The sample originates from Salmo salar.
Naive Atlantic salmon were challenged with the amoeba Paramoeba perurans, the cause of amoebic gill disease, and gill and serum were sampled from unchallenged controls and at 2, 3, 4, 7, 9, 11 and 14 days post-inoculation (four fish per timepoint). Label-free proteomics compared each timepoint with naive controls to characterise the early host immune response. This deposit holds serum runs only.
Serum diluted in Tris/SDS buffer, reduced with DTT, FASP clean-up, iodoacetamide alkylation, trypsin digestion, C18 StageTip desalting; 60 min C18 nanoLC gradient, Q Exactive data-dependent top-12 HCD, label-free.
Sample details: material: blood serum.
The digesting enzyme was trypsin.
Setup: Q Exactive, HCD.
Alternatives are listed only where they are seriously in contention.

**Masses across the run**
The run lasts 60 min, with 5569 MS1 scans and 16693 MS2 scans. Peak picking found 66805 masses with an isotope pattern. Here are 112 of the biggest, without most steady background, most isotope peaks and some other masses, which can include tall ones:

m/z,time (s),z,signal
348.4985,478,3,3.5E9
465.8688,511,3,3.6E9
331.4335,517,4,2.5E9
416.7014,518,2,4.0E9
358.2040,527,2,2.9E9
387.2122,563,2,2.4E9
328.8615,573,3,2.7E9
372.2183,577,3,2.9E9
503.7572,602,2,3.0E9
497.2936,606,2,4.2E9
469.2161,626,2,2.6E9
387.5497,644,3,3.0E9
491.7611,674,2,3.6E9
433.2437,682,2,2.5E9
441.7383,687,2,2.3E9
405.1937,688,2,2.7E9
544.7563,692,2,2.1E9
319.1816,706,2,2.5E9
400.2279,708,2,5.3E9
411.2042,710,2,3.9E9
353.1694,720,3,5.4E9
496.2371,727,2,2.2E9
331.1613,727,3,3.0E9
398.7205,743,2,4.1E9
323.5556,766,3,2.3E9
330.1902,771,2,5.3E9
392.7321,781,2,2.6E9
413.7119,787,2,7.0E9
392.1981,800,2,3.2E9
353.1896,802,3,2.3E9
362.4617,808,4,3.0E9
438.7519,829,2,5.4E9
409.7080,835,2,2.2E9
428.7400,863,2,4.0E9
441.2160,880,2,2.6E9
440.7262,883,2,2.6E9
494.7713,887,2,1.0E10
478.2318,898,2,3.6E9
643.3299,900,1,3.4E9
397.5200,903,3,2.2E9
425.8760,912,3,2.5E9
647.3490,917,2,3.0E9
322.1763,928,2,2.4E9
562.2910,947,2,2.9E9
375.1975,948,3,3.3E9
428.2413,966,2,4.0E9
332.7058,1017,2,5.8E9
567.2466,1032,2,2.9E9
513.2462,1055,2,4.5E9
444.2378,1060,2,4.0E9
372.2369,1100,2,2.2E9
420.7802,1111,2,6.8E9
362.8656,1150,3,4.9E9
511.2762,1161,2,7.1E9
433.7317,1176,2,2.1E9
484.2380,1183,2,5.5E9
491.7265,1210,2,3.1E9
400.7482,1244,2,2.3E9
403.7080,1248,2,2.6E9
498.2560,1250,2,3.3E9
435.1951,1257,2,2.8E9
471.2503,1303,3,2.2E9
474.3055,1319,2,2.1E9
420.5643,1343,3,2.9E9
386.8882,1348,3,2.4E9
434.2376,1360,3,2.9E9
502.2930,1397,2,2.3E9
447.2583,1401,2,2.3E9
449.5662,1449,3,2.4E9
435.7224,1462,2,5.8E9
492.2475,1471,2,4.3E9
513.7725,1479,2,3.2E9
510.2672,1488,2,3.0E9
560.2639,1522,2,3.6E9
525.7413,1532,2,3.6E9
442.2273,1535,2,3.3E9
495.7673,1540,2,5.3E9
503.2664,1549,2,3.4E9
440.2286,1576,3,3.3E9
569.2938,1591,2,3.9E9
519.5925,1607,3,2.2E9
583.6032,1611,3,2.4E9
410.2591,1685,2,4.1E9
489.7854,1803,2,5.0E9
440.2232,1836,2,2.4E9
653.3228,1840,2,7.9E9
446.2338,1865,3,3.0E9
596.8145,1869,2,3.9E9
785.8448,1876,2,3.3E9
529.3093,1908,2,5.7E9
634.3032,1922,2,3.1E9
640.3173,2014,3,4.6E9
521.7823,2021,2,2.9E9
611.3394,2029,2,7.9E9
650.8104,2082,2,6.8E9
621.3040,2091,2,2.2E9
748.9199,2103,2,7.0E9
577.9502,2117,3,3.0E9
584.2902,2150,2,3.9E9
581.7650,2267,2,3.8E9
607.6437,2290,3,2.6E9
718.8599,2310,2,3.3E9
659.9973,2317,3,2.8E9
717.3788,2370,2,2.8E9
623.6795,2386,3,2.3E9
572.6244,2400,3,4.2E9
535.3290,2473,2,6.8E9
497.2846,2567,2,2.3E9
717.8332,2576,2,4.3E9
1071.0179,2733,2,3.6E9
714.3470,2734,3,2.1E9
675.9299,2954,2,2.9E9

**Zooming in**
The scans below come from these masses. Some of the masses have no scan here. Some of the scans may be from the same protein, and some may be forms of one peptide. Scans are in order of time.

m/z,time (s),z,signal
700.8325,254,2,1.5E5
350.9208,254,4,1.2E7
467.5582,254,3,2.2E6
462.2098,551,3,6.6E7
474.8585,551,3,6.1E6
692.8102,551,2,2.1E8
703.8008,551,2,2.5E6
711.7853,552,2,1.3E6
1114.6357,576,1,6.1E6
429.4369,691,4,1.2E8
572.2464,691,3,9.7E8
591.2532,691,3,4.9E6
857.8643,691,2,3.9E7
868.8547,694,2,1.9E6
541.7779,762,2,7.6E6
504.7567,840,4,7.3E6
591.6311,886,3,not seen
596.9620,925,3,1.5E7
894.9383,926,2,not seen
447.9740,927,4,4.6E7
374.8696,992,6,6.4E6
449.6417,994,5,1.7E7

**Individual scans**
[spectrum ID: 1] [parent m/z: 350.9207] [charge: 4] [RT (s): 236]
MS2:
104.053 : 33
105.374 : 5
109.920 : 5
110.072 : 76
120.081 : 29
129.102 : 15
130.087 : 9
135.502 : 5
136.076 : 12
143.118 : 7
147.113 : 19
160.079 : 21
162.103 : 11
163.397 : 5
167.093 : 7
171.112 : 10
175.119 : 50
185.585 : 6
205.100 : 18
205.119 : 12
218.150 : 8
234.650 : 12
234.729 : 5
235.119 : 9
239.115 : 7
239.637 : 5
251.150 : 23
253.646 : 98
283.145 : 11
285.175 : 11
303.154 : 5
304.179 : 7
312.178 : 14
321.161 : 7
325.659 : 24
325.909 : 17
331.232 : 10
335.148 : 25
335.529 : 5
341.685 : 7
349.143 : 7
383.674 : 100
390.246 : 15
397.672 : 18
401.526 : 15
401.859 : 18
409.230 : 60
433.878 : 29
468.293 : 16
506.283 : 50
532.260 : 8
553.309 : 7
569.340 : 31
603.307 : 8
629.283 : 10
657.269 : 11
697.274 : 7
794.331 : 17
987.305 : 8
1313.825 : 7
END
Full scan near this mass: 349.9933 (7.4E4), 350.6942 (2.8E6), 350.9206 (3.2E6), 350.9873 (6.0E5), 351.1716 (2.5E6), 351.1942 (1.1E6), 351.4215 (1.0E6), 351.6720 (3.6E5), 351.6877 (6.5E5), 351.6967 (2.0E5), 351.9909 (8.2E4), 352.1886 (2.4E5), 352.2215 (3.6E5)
Assignment: TPGREC[Carbamidomethyl]GHPPHR - 99%
Annotation: y4^2 (253.646), H immonium (110.072), y3 (409.230), y1 (175.119), y4 (506.283), y11^3 (433.878), y11^4 (325.659), y10^3+i (401.859), y11^4+i (325.909), y10^3 (401.526), y2 (312.178), y3^2 (205.119), a2 (171.112)

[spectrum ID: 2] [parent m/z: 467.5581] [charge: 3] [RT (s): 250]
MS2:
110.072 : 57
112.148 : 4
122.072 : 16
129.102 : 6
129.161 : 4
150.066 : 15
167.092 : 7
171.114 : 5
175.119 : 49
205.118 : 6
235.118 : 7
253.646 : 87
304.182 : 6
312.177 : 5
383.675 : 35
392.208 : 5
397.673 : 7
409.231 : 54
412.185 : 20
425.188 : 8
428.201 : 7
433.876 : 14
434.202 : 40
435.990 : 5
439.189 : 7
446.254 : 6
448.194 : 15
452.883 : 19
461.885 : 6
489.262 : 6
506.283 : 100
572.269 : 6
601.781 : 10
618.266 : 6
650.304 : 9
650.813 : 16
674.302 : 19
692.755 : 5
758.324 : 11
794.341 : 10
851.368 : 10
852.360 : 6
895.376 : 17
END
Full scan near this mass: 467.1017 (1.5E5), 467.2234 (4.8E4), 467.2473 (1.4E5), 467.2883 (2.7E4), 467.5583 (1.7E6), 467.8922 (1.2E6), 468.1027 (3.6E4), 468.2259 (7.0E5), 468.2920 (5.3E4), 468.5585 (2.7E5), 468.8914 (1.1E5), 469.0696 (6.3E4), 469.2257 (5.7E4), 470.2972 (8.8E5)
Same neutral mass as scan 1, in a different charge state and at about the same time. The peaks in common include scan 1's y1, y2, y3, y3^2, y4, y4^2 and y11^3.
Assignment: TPGREC[Carbamidomethyl]GHPPHR - 99%
Annotation: y4 (506.283), y4^2 (253.646), H immonium (110.072), y3 (409.231), y1 (175.119), b8 (895.376), b8^2 (448.194), y11^3 (433.876), b7 (758.324), y10^2 (601.781), y11^2 (650.304), HP internal (235.118), b8-H2O^2 (439.189), y3^2 (205.118), parent-NH3^3 (461.885), y4-NH3 (489.262), a2 (171.114), y2 (312.177), y3-NH3 (392.208)

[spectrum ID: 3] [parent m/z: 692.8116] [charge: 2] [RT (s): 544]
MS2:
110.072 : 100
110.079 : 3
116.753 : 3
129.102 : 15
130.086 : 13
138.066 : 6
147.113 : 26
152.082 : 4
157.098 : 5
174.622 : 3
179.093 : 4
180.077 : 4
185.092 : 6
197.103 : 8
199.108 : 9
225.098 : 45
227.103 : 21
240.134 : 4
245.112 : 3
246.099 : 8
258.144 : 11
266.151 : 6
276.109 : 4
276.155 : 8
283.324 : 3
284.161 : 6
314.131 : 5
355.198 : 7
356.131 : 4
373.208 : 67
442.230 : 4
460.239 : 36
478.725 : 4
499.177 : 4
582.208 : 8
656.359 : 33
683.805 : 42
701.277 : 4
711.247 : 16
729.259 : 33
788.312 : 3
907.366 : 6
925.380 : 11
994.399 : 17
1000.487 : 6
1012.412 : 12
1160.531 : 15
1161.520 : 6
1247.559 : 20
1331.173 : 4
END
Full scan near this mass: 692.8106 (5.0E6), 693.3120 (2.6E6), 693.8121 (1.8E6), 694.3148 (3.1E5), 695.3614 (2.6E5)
Assignment: HSC[Carbamidomethyl]NTEPVSPEK - 99%
Annotation: H immonium (110.072), y3 (373.208), b2 (225.098), parent-H2O^2 (683.805), y4 (460.239), b6 (729.259), y6 (656.359), y1 (147.113), EP internal (227.103), y11 (1247.559), b9-H2O (994.399), b6-H2O (711.247), y1-H2O (129.102), y10 (1160.531), y1-NH3 (130.086), b9 (1012.412), b8 (925.380), y2-H2O (258.144), EP-CO internal (199.108), b5-H2O (582.208), a2 (197.103), y2 (276.155), y3-H2O (355.198), b8-H2O (907.366), y9 (1000.487), PVS-H2O internal (266.151), PVS internal (284.161), SP internal (185.092), SP-CO internal (157.098), y4-H2O (442.230), b6-H2O^2 (356.131), b4 (499.177)

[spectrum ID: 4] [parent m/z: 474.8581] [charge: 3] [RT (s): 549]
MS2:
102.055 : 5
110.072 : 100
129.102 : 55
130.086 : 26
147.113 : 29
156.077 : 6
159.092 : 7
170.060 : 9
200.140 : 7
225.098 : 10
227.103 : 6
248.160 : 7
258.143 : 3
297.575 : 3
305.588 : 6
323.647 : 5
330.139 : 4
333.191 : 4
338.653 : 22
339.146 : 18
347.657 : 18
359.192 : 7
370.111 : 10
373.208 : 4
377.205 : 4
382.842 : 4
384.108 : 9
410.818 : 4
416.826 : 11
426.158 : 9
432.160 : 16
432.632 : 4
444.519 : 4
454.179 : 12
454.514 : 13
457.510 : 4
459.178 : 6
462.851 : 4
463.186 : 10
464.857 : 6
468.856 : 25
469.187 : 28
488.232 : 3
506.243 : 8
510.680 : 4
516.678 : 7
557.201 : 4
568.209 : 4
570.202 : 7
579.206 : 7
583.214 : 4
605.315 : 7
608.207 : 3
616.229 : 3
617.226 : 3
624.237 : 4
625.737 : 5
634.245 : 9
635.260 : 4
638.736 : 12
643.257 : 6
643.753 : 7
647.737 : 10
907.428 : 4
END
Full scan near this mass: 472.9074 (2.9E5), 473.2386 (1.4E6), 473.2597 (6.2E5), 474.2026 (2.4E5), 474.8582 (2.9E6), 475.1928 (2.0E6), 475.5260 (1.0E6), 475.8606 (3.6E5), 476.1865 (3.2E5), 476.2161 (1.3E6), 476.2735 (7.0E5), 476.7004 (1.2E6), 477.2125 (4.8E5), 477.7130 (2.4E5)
Against scan 3, the neutral mass is about 37.94 Da heavier. The peaks in common include scan 3's b2, y1 and y3.
Assignment: HSC[Carbamidomethyl]NTEPVSPEK with a calcium ion in place of two protons (+37.947 Da); the site is not settled - 90%
Annotation: H immonium (110.072), y1-H2O (129.102), y1 (147.113), parent-NH3^3 (469.187), y1-NH3 (130.086), parent-H2O^3 (468.856), b11^2 (638.736), b2 (225.098), y11-H2O^2 (634.245), b6^2 (384.108), b9-H2O^2 (516.678), PE internal (227.103), y11^2 (643.257), E immonium (102.055), y3 (373.208), b7^2 (432.632), y2-H2O (258.143)

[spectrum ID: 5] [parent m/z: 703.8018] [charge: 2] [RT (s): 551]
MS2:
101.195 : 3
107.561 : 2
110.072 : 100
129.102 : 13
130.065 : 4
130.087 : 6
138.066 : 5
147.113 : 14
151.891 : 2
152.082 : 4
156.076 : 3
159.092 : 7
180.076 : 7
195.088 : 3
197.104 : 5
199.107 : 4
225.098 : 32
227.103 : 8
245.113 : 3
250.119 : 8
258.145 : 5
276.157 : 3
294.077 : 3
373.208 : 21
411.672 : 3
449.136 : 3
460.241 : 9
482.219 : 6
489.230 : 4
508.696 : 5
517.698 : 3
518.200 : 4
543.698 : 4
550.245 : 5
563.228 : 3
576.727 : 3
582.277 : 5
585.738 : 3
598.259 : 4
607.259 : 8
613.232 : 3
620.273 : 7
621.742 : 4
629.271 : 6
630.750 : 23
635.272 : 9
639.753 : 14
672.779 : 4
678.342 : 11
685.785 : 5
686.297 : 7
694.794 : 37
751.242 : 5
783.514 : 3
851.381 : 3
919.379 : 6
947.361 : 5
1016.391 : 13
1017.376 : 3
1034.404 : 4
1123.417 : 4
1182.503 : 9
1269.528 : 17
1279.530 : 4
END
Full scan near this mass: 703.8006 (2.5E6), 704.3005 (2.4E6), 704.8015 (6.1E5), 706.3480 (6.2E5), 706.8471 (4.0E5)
Compared with scan 3, this peptide measures about 21.98 Da heavier. The peaks in common include that scan's b2, y1, y2, y3 and y4. Moved by the same mass: that scan's b6 to 751.242, b8 to 947.361, b9 to 1034.404, y10 to 1182.503, y11 to 1269.528.
Assignment: HSC[Carbamidomethyl]NTEPVSPEK with a sodium ion in place of a proton (+21.982 Da) (unlocalised) - 90%
Annotation: H immonium (110.072), parent-H2O^2 (694.794), b2 (225.098), b11^2 (630.750), y3 (373.208), y11 (1269.528), y1 (147.113), y1-H2O (129.102), b9-H2O (1016.391), y4 (460.241), y10 (1182.503), y11^2 (635.272), PE internal (227.103), y1-NH3 (130.087), a2 (197.104), b6 (751.242), y2-H2O (258.145), b9-H2O^2 (508.696), b8 (947.361), b9 (1034.404), b9^2+i (518.200), b11-H2O^2 (621.742), PE-CO internal (199.107), b9^2 (517.698), b9-NH3 (1017.376), y2 (276.157)

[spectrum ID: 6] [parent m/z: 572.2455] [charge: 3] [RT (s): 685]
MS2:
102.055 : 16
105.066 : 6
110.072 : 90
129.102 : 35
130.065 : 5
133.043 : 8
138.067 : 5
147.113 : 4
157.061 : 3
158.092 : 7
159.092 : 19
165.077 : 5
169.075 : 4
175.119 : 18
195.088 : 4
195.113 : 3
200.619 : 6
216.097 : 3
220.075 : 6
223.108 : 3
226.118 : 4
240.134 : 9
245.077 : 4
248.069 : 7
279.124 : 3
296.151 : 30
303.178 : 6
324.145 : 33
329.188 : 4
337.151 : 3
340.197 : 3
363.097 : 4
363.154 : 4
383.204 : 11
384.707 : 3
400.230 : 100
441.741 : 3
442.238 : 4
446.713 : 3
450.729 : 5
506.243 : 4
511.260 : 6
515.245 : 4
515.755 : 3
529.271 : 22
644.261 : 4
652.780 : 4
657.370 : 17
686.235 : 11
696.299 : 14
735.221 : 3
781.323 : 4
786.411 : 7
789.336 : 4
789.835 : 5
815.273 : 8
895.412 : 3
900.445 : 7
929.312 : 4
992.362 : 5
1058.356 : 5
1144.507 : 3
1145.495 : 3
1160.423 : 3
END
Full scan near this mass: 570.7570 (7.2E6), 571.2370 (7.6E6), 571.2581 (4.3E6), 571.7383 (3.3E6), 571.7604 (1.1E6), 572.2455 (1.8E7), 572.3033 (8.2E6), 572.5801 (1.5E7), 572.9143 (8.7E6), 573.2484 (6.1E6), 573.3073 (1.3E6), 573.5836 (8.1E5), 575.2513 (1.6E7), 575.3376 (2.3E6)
Assignment: HWSC[Carbamidomethyl]DENEKEPGAR - 99%
Annotation: y4 (400.230), H immonium (110.072), b2 (324.145), a2 (296.151), y5 (529.271), W immonium (159.092), y1 (175.119), y6 (657.370), E immonium (102.055), y12^2 (696.299), b5 (686.235), y4-NH3 (383.204), C(cam) immonium (133.043), b6 (815.273), y8 (900.445), SC[Carbamidomethyl] internal (248.069), y1-NH3 (158.092), y7 (786.411), SC[Carbamidomethyl]-CO internal (220.075), y4^2 (200.619), y3 (303.178), y5-H2O (511.260), b8 (1058.356), y8^2 (450.729), y13^2+i (789.835), PGA internal (226.118), SC[Carbamidomethyl]D internal (363.097), y9-H2O^2 (506.243), y13^2 (789.336), y6^2 (329.188), y9^2 (515.245), b7 (929.312), DE internal (245.077), y11^2 (652.780), y11-NH3^2 (644.261), y7-H2O^2 (384.707), y10 (1144.507)

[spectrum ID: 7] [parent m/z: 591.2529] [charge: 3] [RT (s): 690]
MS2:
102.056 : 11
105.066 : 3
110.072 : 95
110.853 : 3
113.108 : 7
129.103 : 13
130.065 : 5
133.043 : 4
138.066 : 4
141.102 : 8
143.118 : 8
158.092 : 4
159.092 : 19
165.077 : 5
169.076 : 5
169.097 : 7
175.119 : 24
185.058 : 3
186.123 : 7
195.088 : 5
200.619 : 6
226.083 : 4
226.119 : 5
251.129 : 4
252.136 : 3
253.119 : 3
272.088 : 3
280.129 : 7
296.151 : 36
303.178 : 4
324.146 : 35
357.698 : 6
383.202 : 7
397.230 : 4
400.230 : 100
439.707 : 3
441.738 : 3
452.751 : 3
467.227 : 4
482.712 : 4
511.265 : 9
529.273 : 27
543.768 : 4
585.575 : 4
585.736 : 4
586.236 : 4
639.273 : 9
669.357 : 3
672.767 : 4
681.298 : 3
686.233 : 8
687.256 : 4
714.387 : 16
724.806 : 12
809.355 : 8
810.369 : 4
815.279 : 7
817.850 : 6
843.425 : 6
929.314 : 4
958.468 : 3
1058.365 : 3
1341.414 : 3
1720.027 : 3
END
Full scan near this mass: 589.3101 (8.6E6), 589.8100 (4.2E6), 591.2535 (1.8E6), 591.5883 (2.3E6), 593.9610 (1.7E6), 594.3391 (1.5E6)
Against scan 6, this peptide measures about 57.02 Da heavier. Recurring here: scan 6's b6, b7, b8, y1, y3, y4, y4^2 and y5. Moved by the same mass, divided by the ion's charge: scan 6's y6 to 714.387, y6^2 to 357.698, y7 to 843.425, y9^2 to 543.768, y11^2 to 681.298.
Assignment: HWSC[Carbamidomethyl]DENEK[Carbamidomethyl]EPGAR - 90%
Annotation: y4 (400.230), H immonium (110.072), a2 (296.151), b2 (324.146), y5 (529.273), y1 (175.119), W immonium (159.092), y6 (714.387), y12^2 (724.806), E immonium (102.056), y5-H2O (511.265), b5 (686.233), y4-NH3 (383.202), b6 (815.279), y4^2 (200.619), y7 (843.425), y13^2 (817.850), y6^2 (357.698), PGA internal (226.119), y1-NH3 (158.092), y9^2 (543.768), b7 (929.314), parent-NH3^3 (585.575), y3 (303.178), C(cam) immonium (133.043), y11^2 (681.298), b8 (1058.365)

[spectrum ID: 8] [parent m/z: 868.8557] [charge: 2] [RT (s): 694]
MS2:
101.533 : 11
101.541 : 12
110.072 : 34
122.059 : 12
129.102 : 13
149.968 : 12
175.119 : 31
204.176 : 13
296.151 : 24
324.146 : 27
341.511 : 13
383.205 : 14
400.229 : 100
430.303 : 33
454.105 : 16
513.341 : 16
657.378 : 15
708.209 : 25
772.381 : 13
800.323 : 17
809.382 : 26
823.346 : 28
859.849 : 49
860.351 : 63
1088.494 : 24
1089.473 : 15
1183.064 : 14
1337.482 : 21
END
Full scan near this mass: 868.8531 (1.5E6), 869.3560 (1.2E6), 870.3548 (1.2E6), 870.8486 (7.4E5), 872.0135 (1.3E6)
Assignment: HWSC[Carbamidomethyl]DENEKEPGAR plus a sodium ion in place of a proton (+21.982 Da), site not determined - 40%
Annotation: y4 (400.229), parent-NH3^2 (860.351), parent-H2O^2 (859.849), H immonium (110.072), y1 (175.119), b2 (324.146), b5 (708.209), a2 (296.151), b10 (1337.482), y13^2 (800.323), y4-NH3 (383.205)

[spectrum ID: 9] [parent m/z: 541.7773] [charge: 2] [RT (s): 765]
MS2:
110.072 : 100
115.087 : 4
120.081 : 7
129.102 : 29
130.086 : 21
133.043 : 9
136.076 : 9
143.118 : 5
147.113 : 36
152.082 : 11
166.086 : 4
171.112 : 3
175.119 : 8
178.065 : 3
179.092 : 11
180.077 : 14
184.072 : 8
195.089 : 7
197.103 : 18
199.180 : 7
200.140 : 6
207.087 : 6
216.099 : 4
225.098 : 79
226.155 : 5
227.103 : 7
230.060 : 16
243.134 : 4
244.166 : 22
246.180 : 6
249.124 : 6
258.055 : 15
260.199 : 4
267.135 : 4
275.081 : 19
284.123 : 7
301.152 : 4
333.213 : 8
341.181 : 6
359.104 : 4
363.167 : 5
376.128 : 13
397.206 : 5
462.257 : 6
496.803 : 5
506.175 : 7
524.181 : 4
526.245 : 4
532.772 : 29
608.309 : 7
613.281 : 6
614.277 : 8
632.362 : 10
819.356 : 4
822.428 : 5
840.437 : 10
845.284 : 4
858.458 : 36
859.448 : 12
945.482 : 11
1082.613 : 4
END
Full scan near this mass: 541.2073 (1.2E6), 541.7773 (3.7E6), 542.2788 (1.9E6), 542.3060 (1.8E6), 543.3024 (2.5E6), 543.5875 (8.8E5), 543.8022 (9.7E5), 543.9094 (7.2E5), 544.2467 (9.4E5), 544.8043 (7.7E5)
Assignment: HSPEGLESVK - 99%
Annotation: H immonium (110.072), b2 (225.098), y8 (858.458), y1 (147.113), y1-H2O (129.102), parent-H2O^2 (532.772), y1-NH3 (130.086), a2 (197.103), y9 (945.482), y6 (632.362), y8-H2O (840.437), y3 (333.213), PE internal (227.103), PEG internal (284.123), y4 (462.257), b2-H2O (207.087), PEGLES internal (613.281), y2 (246.180), GL-CO internal (143.118), PEGL internal (397.206), b8-H2O (819.356), LE internal (243.134), GL internal (171.112)

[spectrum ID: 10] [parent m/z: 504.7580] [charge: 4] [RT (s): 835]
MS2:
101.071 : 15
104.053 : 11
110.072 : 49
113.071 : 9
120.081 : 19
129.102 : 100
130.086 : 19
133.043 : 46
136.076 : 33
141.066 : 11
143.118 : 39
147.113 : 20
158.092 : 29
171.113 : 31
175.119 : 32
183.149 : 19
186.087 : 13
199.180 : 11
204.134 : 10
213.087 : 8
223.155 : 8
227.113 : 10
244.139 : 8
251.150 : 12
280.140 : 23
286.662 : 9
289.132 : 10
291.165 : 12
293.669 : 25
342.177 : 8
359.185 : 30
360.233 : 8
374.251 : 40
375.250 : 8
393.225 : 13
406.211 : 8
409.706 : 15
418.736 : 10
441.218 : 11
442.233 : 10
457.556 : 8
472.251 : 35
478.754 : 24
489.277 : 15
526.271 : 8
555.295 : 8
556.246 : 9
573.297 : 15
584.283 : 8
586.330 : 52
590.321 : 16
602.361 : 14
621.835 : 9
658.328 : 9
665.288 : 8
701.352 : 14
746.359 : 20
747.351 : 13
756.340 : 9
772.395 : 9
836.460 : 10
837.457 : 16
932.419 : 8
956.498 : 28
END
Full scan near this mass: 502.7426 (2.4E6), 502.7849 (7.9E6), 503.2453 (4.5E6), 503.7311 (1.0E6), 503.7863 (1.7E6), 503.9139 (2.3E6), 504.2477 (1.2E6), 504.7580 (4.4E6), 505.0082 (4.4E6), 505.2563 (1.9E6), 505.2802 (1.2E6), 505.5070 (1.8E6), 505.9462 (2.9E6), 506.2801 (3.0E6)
Assignment: SRIDTQAC[Carbamidomethyl]KPLC[Carbamidomethyl]PDKAR - 99%
Annotation: y5 (586.330), C(cam) immonium (133.043), y3 (374.251), b4 (472.251), y1 (175.119), y1-NH3 (158.092), y8 (956.498), y5^2 (293.669), y8^2 (478.754), y6 (746.359), y4 (489.277), b5 (573.297), Q immonium (101.071), b6 (701.352), b2-NH3 (227.113), y11^2 (658.328), b7 (772.395), b6-H2O^2 (342.177), b2 (244.139), b5-H2O (555.295), b8 (932.419)

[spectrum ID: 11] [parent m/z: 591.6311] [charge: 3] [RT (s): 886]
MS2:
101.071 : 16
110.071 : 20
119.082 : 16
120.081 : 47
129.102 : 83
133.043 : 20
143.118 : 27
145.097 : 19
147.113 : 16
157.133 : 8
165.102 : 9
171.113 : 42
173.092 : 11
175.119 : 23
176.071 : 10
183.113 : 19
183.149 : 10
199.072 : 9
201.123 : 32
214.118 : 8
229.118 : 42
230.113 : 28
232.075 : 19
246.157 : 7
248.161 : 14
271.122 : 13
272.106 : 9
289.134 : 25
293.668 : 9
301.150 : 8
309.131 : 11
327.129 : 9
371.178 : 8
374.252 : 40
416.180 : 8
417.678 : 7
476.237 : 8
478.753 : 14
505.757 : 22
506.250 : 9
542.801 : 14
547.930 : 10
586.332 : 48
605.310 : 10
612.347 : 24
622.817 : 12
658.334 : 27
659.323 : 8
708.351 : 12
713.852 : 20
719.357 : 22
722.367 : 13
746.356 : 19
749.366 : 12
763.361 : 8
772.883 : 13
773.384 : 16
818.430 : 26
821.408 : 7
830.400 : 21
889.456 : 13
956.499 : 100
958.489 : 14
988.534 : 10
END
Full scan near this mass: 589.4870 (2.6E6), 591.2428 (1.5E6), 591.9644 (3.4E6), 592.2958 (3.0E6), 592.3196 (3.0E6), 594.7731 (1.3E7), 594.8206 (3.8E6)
Compared with scan 10, the neutral mass is about 243.13 Da lighter. Recurring here: that scan's y1, y3, y5, y5^2, y6, y8, y8^2 and y11^2. Moved by the same mass: scan 10's b4 to 229.118 (b2 here).
Assignment: IDTQAC[Carbamidomethyl]KPLC[Carbamidomethyl]PDKAR - 99%
Annotation: y8 (956.499), y5 (586.332), b2 (229.118), y3 (374.252), a2 (201.123), y11^2 (658.334), y1 (175.119), b9-NH3^2 (505.757), y14^2 (830.400), C(cam) immonium (133.043), y12-NH3^2 (713.852), y6 (746.356), y13^2+i (773.384), Q immonium (101.071), y9^2 (542.801), y8^2 (478.753), y13^2 (772.883), y12^2 (722.367), y10^2 (622.817), y5^2 (293.668), PLC[Carbamidomethyl] internal (371.178), TQA internal (301.150), DTQA internal (416.180), y2 (246.157)

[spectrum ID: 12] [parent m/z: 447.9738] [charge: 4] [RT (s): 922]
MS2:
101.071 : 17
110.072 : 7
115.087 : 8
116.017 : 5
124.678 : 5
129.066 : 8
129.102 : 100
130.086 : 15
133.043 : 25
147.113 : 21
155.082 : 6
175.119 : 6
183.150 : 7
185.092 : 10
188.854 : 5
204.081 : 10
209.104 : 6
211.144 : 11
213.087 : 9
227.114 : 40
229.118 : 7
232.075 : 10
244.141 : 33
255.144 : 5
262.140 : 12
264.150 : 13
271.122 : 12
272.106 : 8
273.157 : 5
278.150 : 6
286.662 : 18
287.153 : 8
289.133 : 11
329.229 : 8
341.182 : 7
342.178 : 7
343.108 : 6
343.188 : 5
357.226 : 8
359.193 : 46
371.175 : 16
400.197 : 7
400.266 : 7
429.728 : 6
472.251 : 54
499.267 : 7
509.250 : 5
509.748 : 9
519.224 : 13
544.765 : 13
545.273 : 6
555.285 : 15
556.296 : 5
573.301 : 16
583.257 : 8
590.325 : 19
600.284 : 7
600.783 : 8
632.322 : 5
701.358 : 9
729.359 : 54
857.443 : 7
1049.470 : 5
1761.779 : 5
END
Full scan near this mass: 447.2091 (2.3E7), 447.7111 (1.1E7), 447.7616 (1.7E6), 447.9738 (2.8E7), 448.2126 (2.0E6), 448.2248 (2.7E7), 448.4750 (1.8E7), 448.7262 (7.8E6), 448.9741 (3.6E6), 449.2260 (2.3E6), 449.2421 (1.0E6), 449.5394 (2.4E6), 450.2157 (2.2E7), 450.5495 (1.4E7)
Relative to scan 10, the neutral mass is about 227.14 Da lighter. Recurring here: scan 10's b2, b4, b5 and b6. Shifted by that mass: that scan's y3 to 147.113 (y1 here), y4 to 262.140 (y2 here), y5 to 359.193 (y3 here), y6 to 519.224 (y4 here), y8 to 729.359 (y6 here).
Assignment: SRIDTQAC[Carbamidomethyl]KPLC[Carbamidomethyl]PDK - 99%
Annotation: y1-H2O (129.102), y6 (729.359), b4 (472.251), y3 (359.193), b2-NH3 (227.114), b2 (244.141), C(cam) immonium (133.043), y1 (147.113), Q immonium (101.071), PLC[Carbamidomethyl] internal (371.175), b5 (573.301), y1-NH3 (130.086), b5-H2O (555.285), y9^2 (544.765), y4 (519.224), y2 (262.140), C[Carbamidomethyl]K internal (289.133), PL internal (211.144), AC[Carbamidomethyl] internal (232.075), AC[Carbamidomethyl]-CO internal (204.081), PD-CO internal (185.092), PD internal (213.087), b6 (701.358), y10-NH3^2+i (600.783), a3 (329.229), PLC[Carbamidomethyl]PD internal (583.257), b5^2 (287.153), b3 (357.226), C[Carbamidomethyl]KPL internal (499.267), ID internal (229.118), y3-H2O (341.182), PL-CO internal (183.150), y10-NH3^2 (600.284), b6-H2O^2 (342.178), b5-H2O^2 (278.150), y8^2 (509.250)

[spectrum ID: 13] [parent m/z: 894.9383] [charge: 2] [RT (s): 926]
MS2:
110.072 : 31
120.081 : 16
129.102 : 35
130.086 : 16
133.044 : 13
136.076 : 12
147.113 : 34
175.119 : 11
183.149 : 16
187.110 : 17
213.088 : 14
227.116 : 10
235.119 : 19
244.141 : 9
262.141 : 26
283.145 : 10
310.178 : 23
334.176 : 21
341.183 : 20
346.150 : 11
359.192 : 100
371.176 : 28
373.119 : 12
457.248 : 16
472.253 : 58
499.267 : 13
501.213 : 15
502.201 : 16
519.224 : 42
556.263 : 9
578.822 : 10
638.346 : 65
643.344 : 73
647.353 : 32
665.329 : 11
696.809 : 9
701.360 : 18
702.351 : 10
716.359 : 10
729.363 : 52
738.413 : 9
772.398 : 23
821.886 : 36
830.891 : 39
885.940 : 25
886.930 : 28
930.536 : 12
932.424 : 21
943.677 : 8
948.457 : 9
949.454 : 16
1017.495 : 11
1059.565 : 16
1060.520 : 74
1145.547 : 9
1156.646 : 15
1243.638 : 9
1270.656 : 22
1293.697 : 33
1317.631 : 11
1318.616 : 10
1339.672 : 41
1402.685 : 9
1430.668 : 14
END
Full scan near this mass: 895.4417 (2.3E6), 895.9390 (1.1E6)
The same neutral mass as scan 12, at another charge and at about the same time. The peaks in common include that scan's b2, b4, b6, y1, y2, y3, y4 and y6.
Assignment: SRIDTQAC[Carbamidomethyl]KPLC[Carbamidomethyl]PDK - 99%
Annotation: y3 (359.192), b9 (1060.520), b4 (472.253), y6 (729.363), y4 (519.224), b14^2 (821.886), y1-H2O (129.102), y1 (147.113), PLC[Carbamidomethyl] internal (371.176), y2 (262.141), parent-H2O^2 (885.940), b7 (772.398), b11 (1270.656), b8 (932.424), y3-H2O (341.183), b6 (701.360), y4-NH3 (502.201), y1-NH3 (130.086), y4-H2O (501.213), PD internal (213.088), C[Carbamidomethyl]KPL internal (499.267), C(cam) immonium (133.044), C[Carbamidomethyl]PD internal (373.119), y8 (1017.495), y11 (1317.631), b2-NH3 (227.116), b2 (244.141)

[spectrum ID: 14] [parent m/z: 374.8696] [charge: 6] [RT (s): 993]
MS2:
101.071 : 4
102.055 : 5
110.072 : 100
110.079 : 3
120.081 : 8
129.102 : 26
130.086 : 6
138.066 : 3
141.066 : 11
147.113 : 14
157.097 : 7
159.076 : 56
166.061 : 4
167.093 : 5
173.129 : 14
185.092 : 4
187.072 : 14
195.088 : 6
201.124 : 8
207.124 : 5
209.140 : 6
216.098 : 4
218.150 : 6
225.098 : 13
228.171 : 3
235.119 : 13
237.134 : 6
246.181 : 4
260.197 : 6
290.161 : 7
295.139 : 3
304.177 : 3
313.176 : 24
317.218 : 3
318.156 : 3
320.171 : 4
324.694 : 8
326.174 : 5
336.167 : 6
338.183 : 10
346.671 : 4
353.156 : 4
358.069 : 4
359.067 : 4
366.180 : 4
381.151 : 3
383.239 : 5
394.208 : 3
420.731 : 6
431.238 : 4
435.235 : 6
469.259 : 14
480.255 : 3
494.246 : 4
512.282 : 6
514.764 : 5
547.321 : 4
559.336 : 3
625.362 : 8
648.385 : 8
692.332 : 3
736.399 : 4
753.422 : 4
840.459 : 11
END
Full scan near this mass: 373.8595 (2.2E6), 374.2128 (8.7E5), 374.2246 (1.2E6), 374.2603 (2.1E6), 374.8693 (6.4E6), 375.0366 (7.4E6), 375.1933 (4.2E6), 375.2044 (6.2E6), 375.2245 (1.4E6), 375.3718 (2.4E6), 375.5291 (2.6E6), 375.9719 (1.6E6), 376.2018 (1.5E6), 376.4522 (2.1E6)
Assignment: HSLPPHPTHVLGEGHPPHVKA - 90%
Annotation: H immonium (110.072), b2 (225.098), b3 (338.183), y2-NH3 (201.124), y6^2 (324.694), y6 (648.385), y2 (218.150), b4 (435.235), HPT internal (336.167), E immonium (102.055), y10^2 (514.764), b6-H2O^2 (326.174), b3-H2O (320.171), PPHV internal (431.238), PPHVK internal (559.336), HPT-H2O internal (318.156), GEGH internal (381.151), y3 (317.218)

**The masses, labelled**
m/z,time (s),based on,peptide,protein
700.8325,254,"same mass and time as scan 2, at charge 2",TPGREC[Carbamidomethyl]GHPPHR,ahsg1
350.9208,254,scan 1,TPGREC[Carbamidomethyl]GHPPHR,ahsg1
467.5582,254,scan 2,TPGREC[Carbamidomethyl]GHPPHR,ahsg1
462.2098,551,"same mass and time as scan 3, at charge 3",HSC[Carbamidomethyl]NTEPVSPEK,ahsg1
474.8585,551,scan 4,HSC[Carbamidomethyl]NTEPVSPEK with a calcium ion in place of two protons (+37.947 Da); the site is not settled,ahsg1
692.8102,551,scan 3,HSC[Carbamidomethyl]NTEPVSPEK,ahsg1
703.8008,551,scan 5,HSC[Carbamidomethyl]NTEPVSPEK + a sodium ion in place of a proton (+21.982 Da) (site open),ahsg1
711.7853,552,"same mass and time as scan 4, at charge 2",HSC[Carbamidomethyl]NTEPVSPEK with a calcium ion in place of two protons (+37.947 Da); the site is not settled,ahsg1
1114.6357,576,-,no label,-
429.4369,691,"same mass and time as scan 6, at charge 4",HWSC[Carbamidomethyl]DENEKEPGAR,ahsg1
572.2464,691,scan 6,HWSC[Carbamidomethyl]DENEKEPGAR,ahsg1
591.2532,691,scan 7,HWSC[Carbamidomethyl]DENEK[Carbamidomethyl]EPGAR,ahsg1
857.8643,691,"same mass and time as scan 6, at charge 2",HWSC[Carbamidomethyl]DENEKEPGAR,ahsg1
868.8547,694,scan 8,"HWSC[Carbamidomethyl]DENEKEPGAR, carrying a sodium ion in place of a proton (+21.982 Da) at an undetermined site (only a guess)","ahsg1, if the peptide is right"
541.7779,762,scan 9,HSPEGLESVK,ahsg1
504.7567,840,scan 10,SRIDTQAC[Carbamidomethyl]KPLC[Carbamidomethyl]PDKAR,ahsg1
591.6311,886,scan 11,IDTQAC[Carbamidomethyl]KPLC[Carbamidomethyl]PDKAR,ahsg1
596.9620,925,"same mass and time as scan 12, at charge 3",SRIDTQAC[Carbamidomethyl]KPLC[Carbamidomethyl]PDK,ahsg1
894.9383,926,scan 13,SRIDTQAC[Carbamidomethyl]KPLC[Carbamidomethyl]PDK,ahsg1
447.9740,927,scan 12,SRIDTQAC[Carbamidomethyl]KPLC[Carbamidomethyl]PDK,ahsg1
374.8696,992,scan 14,HSLPPHPTHVLGEGHPPHVKA,ahsg1
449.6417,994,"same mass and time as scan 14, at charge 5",HSLPPHPTHVLGEGHPPHVKA,ahsg1

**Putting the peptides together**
- Scans 1, 2, 3, 4, 5, 6, 7, 9, 10, 11, 12, 13 and 14: 8 peptides of Alpha-2-HS-glycoprotein 1 (ahsg1, A0A1S3KKE9). These scans cover residues 33-46, 133-144, 159-168, 219-235, 266-277 and 377-397 of its 397 residues. Scan 8 may belong here too.